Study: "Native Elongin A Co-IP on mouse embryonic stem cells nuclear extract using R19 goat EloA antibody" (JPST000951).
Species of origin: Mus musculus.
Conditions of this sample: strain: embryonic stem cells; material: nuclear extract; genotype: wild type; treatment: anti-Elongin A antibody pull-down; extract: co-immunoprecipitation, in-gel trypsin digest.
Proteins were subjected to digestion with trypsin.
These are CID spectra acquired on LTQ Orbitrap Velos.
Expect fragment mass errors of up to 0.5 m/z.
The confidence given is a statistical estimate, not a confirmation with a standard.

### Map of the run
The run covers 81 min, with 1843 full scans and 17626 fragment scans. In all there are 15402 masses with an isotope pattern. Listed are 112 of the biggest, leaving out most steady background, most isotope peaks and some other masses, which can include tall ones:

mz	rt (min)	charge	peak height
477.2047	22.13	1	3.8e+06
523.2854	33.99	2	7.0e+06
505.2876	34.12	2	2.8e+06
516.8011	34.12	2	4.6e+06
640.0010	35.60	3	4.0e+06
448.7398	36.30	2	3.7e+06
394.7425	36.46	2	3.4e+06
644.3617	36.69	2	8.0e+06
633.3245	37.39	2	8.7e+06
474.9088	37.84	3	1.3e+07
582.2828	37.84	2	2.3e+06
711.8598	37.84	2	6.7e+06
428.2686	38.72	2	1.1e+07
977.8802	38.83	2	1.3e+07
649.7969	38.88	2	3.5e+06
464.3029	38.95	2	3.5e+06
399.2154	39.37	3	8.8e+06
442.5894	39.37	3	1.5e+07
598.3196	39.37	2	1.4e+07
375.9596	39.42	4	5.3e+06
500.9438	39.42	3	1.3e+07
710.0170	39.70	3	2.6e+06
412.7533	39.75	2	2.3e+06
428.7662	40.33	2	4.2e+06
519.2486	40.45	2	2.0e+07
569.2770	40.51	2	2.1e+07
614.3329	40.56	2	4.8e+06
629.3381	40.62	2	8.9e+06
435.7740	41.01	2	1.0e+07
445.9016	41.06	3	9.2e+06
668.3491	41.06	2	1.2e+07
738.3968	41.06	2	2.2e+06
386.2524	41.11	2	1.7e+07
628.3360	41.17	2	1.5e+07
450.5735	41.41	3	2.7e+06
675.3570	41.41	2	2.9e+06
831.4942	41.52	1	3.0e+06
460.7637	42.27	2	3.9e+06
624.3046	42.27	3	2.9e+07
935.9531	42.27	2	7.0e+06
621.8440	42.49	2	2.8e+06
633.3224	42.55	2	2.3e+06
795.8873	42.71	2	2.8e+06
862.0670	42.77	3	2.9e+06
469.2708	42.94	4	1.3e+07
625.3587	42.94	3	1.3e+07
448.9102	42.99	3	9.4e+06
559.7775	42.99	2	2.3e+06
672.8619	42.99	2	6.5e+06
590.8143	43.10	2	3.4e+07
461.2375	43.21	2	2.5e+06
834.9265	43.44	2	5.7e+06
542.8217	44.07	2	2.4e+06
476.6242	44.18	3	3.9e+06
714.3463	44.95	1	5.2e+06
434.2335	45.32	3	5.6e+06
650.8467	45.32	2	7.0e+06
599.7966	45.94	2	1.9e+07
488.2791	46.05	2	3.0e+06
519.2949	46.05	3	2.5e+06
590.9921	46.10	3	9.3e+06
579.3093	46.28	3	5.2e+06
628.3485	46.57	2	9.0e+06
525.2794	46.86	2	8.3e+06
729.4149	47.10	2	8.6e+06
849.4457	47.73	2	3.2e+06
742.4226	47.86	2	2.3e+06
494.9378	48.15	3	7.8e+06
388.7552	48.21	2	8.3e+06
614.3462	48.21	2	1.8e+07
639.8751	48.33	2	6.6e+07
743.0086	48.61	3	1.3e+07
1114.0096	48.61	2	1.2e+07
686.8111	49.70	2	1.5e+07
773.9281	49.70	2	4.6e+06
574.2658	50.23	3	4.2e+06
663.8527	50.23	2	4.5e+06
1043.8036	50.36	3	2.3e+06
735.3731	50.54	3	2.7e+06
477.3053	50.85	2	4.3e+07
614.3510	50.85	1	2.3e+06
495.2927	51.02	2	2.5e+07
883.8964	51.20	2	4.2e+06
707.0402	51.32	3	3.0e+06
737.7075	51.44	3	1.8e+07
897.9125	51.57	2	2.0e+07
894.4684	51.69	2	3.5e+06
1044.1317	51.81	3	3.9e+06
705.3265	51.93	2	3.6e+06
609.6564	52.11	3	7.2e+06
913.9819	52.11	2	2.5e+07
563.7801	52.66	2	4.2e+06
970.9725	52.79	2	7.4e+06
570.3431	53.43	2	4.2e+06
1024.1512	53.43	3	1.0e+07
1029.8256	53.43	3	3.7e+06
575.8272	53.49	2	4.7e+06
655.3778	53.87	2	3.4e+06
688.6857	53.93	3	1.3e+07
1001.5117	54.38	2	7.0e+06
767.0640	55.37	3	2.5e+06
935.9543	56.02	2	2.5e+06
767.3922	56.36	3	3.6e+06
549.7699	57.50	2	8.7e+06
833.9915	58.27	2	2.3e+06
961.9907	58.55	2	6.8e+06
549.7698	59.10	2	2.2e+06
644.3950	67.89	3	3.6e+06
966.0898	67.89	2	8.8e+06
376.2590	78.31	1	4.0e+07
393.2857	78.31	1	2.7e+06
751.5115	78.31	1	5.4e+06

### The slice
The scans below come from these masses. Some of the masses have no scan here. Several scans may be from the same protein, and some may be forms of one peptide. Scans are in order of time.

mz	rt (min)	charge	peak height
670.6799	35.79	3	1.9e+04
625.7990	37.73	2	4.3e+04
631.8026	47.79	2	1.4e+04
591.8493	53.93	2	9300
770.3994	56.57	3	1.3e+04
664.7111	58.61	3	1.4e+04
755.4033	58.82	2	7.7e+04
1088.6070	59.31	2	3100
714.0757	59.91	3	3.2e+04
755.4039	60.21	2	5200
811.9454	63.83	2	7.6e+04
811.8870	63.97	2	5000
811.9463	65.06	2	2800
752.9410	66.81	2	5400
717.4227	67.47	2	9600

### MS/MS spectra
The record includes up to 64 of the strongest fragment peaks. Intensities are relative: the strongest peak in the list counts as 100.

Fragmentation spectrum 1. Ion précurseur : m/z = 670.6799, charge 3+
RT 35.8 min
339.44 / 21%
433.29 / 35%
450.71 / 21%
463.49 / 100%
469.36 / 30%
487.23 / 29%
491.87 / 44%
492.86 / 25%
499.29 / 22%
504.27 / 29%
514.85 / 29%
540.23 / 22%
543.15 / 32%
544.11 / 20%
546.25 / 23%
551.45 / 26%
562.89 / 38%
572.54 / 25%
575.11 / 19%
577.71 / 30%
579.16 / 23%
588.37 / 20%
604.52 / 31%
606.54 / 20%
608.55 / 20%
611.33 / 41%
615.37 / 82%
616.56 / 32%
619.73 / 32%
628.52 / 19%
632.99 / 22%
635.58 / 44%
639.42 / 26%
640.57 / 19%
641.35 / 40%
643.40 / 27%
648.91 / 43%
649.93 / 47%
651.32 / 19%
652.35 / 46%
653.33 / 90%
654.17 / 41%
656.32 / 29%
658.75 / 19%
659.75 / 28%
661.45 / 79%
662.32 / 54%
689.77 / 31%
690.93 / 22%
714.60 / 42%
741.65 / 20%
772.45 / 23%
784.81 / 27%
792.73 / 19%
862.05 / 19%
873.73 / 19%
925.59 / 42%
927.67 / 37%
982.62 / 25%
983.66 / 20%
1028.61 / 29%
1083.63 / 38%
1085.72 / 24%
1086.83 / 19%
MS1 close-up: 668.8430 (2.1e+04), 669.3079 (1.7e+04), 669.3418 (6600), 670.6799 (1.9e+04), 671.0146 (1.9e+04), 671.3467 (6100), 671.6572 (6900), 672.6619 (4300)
Potential peptides:
1) GEKGAEAANVTGPGGVPVQGSK [0.90]
Interpreted peaks: 615.37 (y6) | 714.60 (y7) | 925.59 (y10) | 463.49 (y10++) | 982.62 (y11) | 491.87 (y11++) | 1083.63 (y12) | 784.81 (y17++) | 572.54 (b6) | 643.40 (b7) | 927.67 (b10) | 1028.61 (b11) | 514.85 (b11++) | 1085.72 (b12) | 648.91 (b15++ or y14++) | 616.56 (y6 isotope) | 1086.83 (b12 isotope)

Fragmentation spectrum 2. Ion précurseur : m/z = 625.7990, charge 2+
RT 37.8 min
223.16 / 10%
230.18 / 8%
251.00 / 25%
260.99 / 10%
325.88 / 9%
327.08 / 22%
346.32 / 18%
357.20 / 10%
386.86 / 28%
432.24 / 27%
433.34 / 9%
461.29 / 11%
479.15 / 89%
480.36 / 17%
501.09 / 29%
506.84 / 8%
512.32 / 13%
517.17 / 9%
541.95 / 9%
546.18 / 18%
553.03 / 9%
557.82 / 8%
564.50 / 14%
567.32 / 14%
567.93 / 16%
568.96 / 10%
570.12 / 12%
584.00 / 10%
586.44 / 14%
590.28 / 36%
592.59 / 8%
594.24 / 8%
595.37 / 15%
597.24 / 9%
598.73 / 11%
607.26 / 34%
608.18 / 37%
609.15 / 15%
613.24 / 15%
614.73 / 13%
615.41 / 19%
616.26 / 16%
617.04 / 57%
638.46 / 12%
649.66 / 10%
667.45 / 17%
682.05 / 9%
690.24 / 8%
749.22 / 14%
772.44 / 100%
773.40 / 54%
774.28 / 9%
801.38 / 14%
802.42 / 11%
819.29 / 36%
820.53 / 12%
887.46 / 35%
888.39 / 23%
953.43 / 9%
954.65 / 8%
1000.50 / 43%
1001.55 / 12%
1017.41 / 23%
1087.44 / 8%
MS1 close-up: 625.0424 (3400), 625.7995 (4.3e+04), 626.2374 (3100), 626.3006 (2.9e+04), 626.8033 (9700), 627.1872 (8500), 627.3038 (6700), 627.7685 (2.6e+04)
Potential peptides:
1) YSLDPENPTKS [0.99]
Interpreted peaks: 432.24 (y4) | 546.18 (y5) | 772.44 (y7) | 386.86 (y7++) | 887.46 (y8) | 1000.50 (y9) | 1087.44 (y10) | 251.00 (b2) | 479.15 (b4) | 819.29 (b7) | 1017.41 (b9) | 801.38 (b7-H2O) | 223.16 (a2) | 617.04 (prec-H2O++) | 433.34 (y4 isotope) | 773.40 (y7 isotope) | 888.39 (y8 isotope) | 1001.55 (y9 isotope)

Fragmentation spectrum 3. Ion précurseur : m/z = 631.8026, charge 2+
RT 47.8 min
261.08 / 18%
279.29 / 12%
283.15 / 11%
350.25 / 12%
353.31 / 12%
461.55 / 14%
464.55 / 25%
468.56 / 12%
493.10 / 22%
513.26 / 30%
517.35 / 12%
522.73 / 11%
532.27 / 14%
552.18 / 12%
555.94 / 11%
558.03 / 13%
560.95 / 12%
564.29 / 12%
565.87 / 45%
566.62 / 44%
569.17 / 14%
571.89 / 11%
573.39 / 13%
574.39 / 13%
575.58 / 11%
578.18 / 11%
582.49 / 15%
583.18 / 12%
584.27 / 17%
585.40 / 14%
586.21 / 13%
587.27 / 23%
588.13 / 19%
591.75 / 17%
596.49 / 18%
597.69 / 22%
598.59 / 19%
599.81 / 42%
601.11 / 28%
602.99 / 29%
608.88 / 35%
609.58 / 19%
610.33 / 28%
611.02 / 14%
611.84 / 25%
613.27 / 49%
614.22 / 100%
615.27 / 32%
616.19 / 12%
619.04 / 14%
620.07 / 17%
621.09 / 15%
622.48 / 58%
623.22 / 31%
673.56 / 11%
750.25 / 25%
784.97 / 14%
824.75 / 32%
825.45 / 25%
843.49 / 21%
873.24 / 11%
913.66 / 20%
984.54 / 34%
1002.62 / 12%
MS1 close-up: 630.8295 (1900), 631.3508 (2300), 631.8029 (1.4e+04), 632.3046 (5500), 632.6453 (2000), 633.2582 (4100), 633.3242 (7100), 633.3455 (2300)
Potential peptides:
1) KSEIEYYAM(ox)L [0.98]
Interpreted peaks: 279.29 (y2) | 350.25 (y3) | 513.26 (y4) | 587.27 (b5) | 750.25 (b6) | 984.54 (b8) | 261.08 (y2-H2O) | 622.48 (prec-H2O++)

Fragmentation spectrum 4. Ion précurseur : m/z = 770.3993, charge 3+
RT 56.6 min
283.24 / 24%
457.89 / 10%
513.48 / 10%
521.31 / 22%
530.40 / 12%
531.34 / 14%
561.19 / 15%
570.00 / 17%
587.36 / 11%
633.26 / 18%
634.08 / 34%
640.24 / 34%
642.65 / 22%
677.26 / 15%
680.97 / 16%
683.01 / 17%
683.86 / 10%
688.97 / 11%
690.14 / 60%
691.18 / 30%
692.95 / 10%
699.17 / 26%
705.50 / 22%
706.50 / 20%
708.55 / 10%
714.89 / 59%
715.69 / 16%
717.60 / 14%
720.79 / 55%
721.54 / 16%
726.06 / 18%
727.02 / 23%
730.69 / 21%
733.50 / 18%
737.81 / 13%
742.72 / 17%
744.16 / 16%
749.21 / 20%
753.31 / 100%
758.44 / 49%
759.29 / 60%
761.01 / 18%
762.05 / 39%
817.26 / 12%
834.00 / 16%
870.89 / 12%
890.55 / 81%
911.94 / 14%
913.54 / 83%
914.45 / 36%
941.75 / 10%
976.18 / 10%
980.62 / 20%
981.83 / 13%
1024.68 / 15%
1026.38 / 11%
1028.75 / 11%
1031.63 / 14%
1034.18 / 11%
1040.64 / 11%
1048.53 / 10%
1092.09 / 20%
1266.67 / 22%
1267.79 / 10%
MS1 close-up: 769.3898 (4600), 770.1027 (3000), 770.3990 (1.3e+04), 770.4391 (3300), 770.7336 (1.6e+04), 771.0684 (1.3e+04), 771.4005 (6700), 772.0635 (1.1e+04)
Potential peptides:
1) QTEEGVRSPGLELPVM(ox)SHTIL [0.50]
2) other [0.50]
Interpreted peaks: 913.54 (y8) | 1026.38 (y9) | 911.94 (y17++) | 976.18 (y18++) | 1040.64 (y19++) | 521.31 (b10++) | 642.65 (b12++) | 870.89 (b16++) | 690.14 (b13-H2O++) | 914.45 (y8 isotope)

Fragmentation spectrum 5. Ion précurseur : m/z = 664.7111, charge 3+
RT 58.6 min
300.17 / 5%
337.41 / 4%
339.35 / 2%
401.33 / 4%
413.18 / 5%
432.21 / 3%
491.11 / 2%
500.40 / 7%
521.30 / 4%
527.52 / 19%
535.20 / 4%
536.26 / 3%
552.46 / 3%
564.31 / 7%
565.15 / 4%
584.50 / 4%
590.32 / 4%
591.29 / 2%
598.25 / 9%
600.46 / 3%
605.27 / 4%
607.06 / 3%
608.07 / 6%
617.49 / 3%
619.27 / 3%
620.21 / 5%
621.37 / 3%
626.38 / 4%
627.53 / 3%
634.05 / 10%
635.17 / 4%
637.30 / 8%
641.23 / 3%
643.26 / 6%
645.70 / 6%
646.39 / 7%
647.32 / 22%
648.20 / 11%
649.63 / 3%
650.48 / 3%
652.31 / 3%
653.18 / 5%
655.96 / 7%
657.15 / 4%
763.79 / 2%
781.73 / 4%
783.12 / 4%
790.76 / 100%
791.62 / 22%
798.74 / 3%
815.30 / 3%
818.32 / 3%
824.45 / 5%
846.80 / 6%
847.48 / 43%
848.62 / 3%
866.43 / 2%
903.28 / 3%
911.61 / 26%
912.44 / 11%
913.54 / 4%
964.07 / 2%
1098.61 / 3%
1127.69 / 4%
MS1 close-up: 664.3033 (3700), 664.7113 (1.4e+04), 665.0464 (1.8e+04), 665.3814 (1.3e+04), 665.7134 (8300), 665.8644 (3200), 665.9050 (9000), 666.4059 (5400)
Potential peptides: no reliable match

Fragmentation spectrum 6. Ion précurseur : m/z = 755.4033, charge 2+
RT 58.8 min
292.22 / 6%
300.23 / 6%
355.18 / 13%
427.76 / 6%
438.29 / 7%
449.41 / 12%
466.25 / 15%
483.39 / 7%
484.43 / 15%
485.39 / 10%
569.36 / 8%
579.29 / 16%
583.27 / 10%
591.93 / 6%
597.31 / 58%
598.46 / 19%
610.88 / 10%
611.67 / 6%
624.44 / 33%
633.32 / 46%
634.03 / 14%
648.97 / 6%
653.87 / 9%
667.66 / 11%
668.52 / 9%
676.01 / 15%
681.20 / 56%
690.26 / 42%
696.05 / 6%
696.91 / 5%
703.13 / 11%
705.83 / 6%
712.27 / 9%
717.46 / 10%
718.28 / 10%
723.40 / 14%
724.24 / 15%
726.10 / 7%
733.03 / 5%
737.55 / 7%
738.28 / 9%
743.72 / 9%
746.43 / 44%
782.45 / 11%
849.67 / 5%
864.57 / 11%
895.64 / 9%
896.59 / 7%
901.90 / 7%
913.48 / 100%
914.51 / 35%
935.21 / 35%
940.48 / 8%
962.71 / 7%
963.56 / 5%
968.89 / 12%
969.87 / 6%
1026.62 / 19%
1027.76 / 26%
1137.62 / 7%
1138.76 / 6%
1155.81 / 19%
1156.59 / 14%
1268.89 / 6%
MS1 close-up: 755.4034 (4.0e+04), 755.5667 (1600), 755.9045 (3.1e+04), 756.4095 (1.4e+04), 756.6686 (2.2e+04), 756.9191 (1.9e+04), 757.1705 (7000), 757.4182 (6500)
Potential peptides:
1) SPGLELPVM(ox)SHTIL [0.99]
Interpreted peaks: 483.39 (y4) | 717.46 (y6) | 913.48 (y8) | 1026.62 (y9) | 1155.81 (y10) | 1268.89 (y11) | 712.27 (y13++) | 355.18 (b4) | 484.43 (b5) | 597.31 (b6) | 940.48 (b9) | 1027.76 (b10) | 633.32 (b12++) | 690.26 (b13++) | 1137.62 (y10-H2O) | 703.13 (y13-H2O++) | 466.25 (b5-H2O) | 579.29 (b6-H2O) | 746.43 (prec-H2O++) | 598.46 (b6 isotope) | 914.51 (y8 isotope) | 1138.76 (y10-H2O isotope)

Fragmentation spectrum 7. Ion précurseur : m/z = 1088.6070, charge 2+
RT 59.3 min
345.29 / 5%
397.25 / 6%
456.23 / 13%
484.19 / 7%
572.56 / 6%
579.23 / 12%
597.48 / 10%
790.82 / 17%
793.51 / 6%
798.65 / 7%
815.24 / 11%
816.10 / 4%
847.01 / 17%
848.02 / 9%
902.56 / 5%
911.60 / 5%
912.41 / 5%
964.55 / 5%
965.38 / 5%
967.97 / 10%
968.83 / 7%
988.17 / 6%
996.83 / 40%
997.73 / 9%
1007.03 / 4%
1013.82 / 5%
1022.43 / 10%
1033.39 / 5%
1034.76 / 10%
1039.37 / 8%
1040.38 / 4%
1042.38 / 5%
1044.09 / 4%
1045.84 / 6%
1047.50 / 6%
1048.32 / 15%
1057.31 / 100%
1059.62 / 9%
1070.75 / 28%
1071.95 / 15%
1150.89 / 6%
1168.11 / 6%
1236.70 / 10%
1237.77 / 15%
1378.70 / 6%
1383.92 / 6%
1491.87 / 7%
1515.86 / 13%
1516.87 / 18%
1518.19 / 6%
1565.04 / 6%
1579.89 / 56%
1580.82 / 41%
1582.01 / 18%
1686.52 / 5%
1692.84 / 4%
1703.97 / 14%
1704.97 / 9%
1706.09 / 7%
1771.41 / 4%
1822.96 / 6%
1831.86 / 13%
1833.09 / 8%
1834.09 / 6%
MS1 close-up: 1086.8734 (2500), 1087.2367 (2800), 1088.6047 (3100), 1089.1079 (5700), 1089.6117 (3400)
Against scan 6, this peptide measures about 666.41 Da heavier. The peaks in common include that scan's b5 and b6. Shifted by that mass: that scan's y6 to 1383.92 (y12 here), y8 to 1579.89 (y14 here), y9 to 1692.84 (y15 here).
Potential peptides:
1) SPGLELPVM(ox)SHTILLVQPTK [0.98]
Interpreted peaks: 345.29 (y3) | 798.65 (y7) | 911.60 (y8) | 1236.70 (y11) | 1383.92 (y12) | 1579.89 (y14) | 790.82 (y14++) | 1692.84 (y15) | 847.01 (y15++) | 967.97 (y17++) | 996.83 (y18++) | 484.19 (b5) | 597.48 (b6) | 793.51 (b8) | 1378.70 (b13) | 1491.87 (b14) | 1703.97 (b16) | 1831.86 (b17) | 902.56 (y16-H2O++) | 579.23 (b6-H2O) | 456.23 (a5 or y4-NH3) | 1580.82 (y14 isotope) | 1704.97 (b16 isotope)

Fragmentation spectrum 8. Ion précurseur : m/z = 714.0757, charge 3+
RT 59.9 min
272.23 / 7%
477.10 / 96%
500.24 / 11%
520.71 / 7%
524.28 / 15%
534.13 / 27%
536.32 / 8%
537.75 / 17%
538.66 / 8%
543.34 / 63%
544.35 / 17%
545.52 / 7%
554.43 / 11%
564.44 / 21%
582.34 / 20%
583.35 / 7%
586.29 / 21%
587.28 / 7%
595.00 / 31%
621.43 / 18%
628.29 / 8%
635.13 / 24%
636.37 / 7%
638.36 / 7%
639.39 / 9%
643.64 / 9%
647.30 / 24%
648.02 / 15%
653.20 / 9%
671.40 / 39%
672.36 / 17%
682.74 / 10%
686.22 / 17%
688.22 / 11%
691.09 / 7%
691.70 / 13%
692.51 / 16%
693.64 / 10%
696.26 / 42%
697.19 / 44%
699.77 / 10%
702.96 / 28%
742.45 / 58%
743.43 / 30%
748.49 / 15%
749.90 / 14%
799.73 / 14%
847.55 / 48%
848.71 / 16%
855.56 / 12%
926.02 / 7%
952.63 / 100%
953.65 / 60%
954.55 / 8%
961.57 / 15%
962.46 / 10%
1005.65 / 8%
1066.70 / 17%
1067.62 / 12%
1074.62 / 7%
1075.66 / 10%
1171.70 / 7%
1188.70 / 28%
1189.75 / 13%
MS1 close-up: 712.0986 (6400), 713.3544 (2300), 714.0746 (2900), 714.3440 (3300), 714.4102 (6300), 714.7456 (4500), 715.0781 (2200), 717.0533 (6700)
Potential peptides:
1) TYKELLVNLNPIAQPLASR [0.99]
Interpreted peaks: 543.34 (y5) | 272.23 (y5++) | 671.40 (y6) | 742.45 (y7) | 855.56 (y8) | 952.63 (y9) | 477.10 (y9++) | 1066.70 (y10) | 534.13 (y10++) | 647.30 (y12++) | 697.19 (y13++) | 748.49 (b6) | 847.55 (b7) | 961.57 (b8) | 1074.62 (b9) | 537.75 (b9++) | 1188.70 (b10) | 595.00 (b10++) | 643.64 (b11++) | 799.73 (b14++) | 638.36 (y12-H2O++) | 1171.70 (b10-NH3) | 691.09 (b12-H2O++) | 544.35 (y5 isotope) | 672.36 (y6 isotope) | 743.43 (y7 isotope) | 848.71 (b7 isotope) | 953.65 (y9 isotope) | 962.46 (b8 isotope) | 1067.62 (y10 isotope) | 1189.75 (b10 isotope)

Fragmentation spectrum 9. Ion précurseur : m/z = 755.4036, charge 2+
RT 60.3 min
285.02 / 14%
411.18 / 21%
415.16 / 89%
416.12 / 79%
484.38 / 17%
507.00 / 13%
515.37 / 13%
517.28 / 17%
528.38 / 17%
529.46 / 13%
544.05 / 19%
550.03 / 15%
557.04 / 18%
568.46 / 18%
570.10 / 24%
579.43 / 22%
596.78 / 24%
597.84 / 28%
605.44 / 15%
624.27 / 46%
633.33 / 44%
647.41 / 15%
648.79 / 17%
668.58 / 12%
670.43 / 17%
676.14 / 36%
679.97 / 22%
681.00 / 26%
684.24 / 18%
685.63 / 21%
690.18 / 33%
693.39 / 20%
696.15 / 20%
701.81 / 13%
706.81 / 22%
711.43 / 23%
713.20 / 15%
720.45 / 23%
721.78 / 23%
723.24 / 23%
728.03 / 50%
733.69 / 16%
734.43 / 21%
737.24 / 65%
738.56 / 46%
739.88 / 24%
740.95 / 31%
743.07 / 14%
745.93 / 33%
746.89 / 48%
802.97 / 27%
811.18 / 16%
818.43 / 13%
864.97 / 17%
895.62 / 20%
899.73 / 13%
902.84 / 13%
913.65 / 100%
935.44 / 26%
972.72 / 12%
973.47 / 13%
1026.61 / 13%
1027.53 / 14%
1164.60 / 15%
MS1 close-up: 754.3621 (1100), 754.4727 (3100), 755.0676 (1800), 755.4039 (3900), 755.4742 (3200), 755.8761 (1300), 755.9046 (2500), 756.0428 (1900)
Same precursor as scan 6, but 2 min later. The peaks in common include that scan's b5, b10, b12++, b13++, y8 and y9.
Potential peptides:
1) SPGLELPVM(ox)SHTIL [0.95]
Interpreted peaks: 913.65 (y8) | 1026.61 (y9) | 484.38 (b5) | 1027.53 (b10) | 1164.60 (b11) | 633.33 (b12++) | 690.18 (b13++) | 579.43 (b6-H2O) | 746.89 (prec-H2O++)

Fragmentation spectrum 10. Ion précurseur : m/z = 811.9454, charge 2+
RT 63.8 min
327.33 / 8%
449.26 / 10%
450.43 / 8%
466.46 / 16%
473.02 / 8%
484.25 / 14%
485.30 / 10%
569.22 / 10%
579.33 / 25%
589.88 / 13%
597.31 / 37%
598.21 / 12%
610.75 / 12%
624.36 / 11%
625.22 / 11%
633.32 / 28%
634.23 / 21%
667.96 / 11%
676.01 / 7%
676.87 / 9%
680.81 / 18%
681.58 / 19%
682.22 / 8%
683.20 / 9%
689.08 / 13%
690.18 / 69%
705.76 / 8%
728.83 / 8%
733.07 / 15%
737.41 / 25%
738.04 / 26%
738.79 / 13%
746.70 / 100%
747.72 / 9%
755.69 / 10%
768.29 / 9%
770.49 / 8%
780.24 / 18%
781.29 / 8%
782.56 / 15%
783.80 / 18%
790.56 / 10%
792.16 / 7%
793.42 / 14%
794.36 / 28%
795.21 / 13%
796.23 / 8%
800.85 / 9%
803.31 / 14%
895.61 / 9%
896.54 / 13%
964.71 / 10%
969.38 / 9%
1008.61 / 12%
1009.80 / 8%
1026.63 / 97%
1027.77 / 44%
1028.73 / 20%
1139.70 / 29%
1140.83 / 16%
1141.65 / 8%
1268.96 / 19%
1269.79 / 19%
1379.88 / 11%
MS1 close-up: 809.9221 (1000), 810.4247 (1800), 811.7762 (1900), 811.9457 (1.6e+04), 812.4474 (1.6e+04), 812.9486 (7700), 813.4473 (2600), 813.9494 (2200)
Compared with scan 9, this peptide measures about 113.08 Da heavier. Shared peaks include that scan's b5 and b13++. Shifted by that mass: that scan's y8 to 1026.63 (y9 here), y9 to 1139.70 (y10 here).
Potential peptides:
1) SPGLELPVM(ox)SHTILL [0.98]
Interpreted peaks: 1026.63 (y9) | 1139.70 (y10) | 1268.96 (y11) | 484.25 (b5) | 597.31 (b6) | 793.42 (b8) | 690.18 (b13++) | 746.70 (b14++) | 1008.61 (y9-H2O) | 579.33 (b6-H2O) | 327.33 (a4) | 803.31 (prec-H2O++) | 598.21 (b6 isotope) | 1009.80 (y9-H2O isotope) | 1027.77 (y9 isotope) | 1140.83 (y10 isotope)

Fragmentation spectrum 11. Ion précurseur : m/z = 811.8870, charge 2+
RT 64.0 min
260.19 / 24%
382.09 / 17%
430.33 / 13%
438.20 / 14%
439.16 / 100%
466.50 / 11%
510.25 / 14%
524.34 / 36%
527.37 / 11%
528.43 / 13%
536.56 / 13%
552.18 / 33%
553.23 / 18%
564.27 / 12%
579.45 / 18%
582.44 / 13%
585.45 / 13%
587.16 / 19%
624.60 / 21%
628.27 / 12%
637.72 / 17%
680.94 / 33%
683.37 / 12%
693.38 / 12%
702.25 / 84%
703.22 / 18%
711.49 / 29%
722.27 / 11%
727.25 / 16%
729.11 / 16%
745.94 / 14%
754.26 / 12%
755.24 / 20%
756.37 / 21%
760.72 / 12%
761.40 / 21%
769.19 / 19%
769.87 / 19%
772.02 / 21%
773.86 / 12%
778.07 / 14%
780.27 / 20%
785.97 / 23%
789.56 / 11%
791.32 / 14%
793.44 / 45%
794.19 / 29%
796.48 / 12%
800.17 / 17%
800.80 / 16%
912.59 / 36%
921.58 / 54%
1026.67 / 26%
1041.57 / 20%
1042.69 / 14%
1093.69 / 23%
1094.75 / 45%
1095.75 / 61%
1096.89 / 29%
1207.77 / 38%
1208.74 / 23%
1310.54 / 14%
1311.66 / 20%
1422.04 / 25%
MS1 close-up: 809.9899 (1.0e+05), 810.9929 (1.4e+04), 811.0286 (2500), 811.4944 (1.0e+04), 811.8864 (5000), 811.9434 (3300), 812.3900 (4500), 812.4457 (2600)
Potential peptides:
1) EPELLEPIPYEFM(ox) [0.55]
2) other [0.45]
Interpreted peaks: 702.25 (y5) | 912.59 (y7) | 1041.57 (y8) | 582.44 (b5) | 711.49 (b6) | 921.58 (b8) | 693.38 (b6-H2O) | 703.22 (y5 isotope) | 1042.69 (y8 isotope)

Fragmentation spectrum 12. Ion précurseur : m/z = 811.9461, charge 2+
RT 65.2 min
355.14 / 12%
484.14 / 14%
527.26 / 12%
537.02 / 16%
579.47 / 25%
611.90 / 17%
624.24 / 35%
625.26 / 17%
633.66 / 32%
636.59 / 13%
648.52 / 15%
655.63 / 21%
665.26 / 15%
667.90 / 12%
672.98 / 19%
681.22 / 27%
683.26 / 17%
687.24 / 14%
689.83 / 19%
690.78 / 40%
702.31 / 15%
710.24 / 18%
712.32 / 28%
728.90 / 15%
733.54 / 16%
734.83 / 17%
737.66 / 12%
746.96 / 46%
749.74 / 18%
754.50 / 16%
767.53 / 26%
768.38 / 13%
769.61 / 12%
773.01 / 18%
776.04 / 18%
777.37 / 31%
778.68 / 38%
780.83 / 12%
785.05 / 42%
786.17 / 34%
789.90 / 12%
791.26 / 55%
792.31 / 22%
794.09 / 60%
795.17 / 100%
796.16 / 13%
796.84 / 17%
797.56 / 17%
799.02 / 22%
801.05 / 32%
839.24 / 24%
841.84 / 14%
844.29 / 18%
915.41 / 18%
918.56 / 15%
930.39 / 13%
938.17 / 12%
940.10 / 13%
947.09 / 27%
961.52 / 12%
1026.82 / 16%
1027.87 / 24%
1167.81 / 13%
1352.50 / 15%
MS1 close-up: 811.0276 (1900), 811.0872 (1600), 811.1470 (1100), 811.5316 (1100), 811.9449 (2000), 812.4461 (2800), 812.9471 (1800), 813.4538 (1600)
Potential peptides:
1) SPGLELPVM(ox)SHTILL [0.25]
2) other [0.75]
Interpreted peaks: 683.26 (y6) | 355.14 (b4) | 484.14 (b5) | 633.66 (b12++)

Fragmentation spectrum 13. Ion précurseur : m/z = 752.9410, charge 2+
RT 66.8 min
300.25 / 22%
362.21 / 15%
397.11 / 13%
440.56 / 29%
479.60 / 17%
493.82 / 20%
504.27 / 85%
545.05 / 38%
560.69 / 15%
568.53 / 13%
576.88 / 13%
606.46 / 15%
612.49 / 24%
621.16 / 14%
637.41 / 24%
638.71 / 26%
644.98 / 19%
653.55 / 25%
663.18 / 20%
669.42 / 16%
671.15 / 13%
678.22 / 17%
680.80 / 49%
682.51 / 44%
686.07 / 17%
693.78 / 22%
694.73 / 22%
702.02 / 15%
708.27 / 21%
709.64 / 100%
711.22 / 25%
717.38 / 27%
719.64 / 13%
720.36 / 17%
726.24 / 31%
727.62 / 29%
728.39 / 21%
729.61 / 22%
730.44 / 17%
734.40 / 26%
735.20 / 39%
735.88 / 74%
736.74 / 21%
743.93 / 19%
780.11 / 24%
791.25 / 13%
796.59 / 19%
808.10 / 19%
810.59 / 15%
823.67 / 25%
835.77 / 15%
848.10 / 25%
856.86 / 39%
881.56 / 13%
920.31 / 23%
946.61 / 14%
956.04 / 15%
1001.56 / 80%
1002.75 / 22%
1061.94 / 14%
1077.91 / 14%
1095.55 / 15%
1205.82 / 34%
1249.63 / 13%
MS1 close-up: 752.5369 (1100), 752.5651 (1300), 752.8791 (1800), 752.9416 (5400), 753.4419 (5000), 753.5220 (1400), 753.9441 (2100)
Potential peptides: none found

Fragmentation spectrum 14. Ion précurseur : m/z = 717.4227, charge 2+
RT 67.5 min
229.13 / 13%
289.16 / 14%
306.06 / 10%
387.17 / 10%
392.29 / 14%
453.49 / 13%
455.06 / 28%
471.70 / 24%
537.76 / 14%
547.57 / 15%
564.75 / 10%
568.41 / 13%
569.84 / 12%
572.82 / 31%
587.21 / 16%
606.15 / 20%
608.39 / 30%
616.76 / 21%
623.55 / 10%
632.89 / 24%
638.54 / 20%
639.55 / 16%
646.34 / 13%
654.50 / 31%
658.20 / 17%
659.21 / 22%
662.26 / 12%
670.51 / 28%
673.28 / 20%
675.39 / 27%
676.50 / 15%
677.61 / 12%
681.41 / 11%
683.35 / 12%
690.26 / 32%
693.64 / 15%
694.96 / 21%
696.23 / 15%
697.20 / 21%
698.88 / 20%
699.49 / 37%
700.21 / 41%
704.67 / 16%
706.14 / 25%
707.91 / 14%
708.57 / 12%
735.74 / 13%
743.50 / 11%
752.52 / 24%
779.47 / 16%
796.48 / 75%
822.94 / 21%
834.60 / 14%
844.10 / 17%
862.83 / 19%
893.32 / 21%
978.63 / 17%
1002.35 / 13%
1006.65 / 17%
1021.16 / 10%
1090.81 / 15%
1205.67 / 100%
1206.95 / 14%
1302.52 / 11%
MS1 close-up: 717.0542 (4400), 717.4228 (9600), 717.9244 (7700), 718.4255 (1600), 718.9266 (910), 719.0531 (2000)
Potential peptides:
1) ELLVNLNPIAQPL [0.95]
Interpreted peaks: 229.13 (y2) | 638.54 (y6) | 752.52 (y7) | 796.48 (b7) | 893.32 (b8) | 1006.65 (b9) | 1205.67 (b11) | 779.47 (b7-NH3) | 708.57 (prec-H2O++)

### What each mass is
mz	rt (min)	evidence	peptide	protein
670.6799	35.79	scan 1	GEKGAEAANVTGPGGVPVQGSK	Ybx1
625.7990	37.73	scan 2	YSLDPENPTKS	Rpl17
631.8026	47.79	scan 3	KSEIEYYAM(ox)L	Rpl30
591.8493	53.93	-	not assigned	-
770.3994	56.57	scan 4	QTEEGVRSPGLELPVM(ox)SHTIL (uncertain)	Erh, if the peptide is right
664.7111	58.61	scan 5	not assigned	-
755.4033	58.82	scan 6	SPGLELPVM(ox)SHTIL	Erh
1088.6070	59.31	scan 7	SPGLELPVM(ox)SHTILLVQPTK	Erh
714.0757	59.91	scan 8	TYKELLVNLNPIAQPLASR	Nhp2
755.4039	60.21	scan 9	SPGLELPVM(ox)SHTIL	Erh
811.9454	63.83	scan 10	SPGLELPVM(ox)SHTILL	Erh
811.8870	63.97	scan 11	EPELLEPIPYEFM(ox) (uncertain)	Rpl21, if the peptide is right
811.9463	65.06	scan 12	SPGLELPVM(ox)SHTILL (only a guess)	Erh, if the peptide is right
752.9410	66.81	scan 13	not assigned	-
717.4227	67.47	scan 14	ELLVNLNPIAQPL	Nhp2

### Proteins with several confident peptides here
- Scans 6, 7, 9 and 10: 3 peptides of Enhancer of rudimentary homolog (Erh, G3UW85). These scans cover residues 12-31 of its 123 residues. Scans 4 and 12 may belong here too.
- Scans 8 and 14: 2 peptides of H/ACA ribonucleoprotein complex subunit 2 (Nhp2, Q9CRB2). These scans cover residues 23-41 of its 153 residues.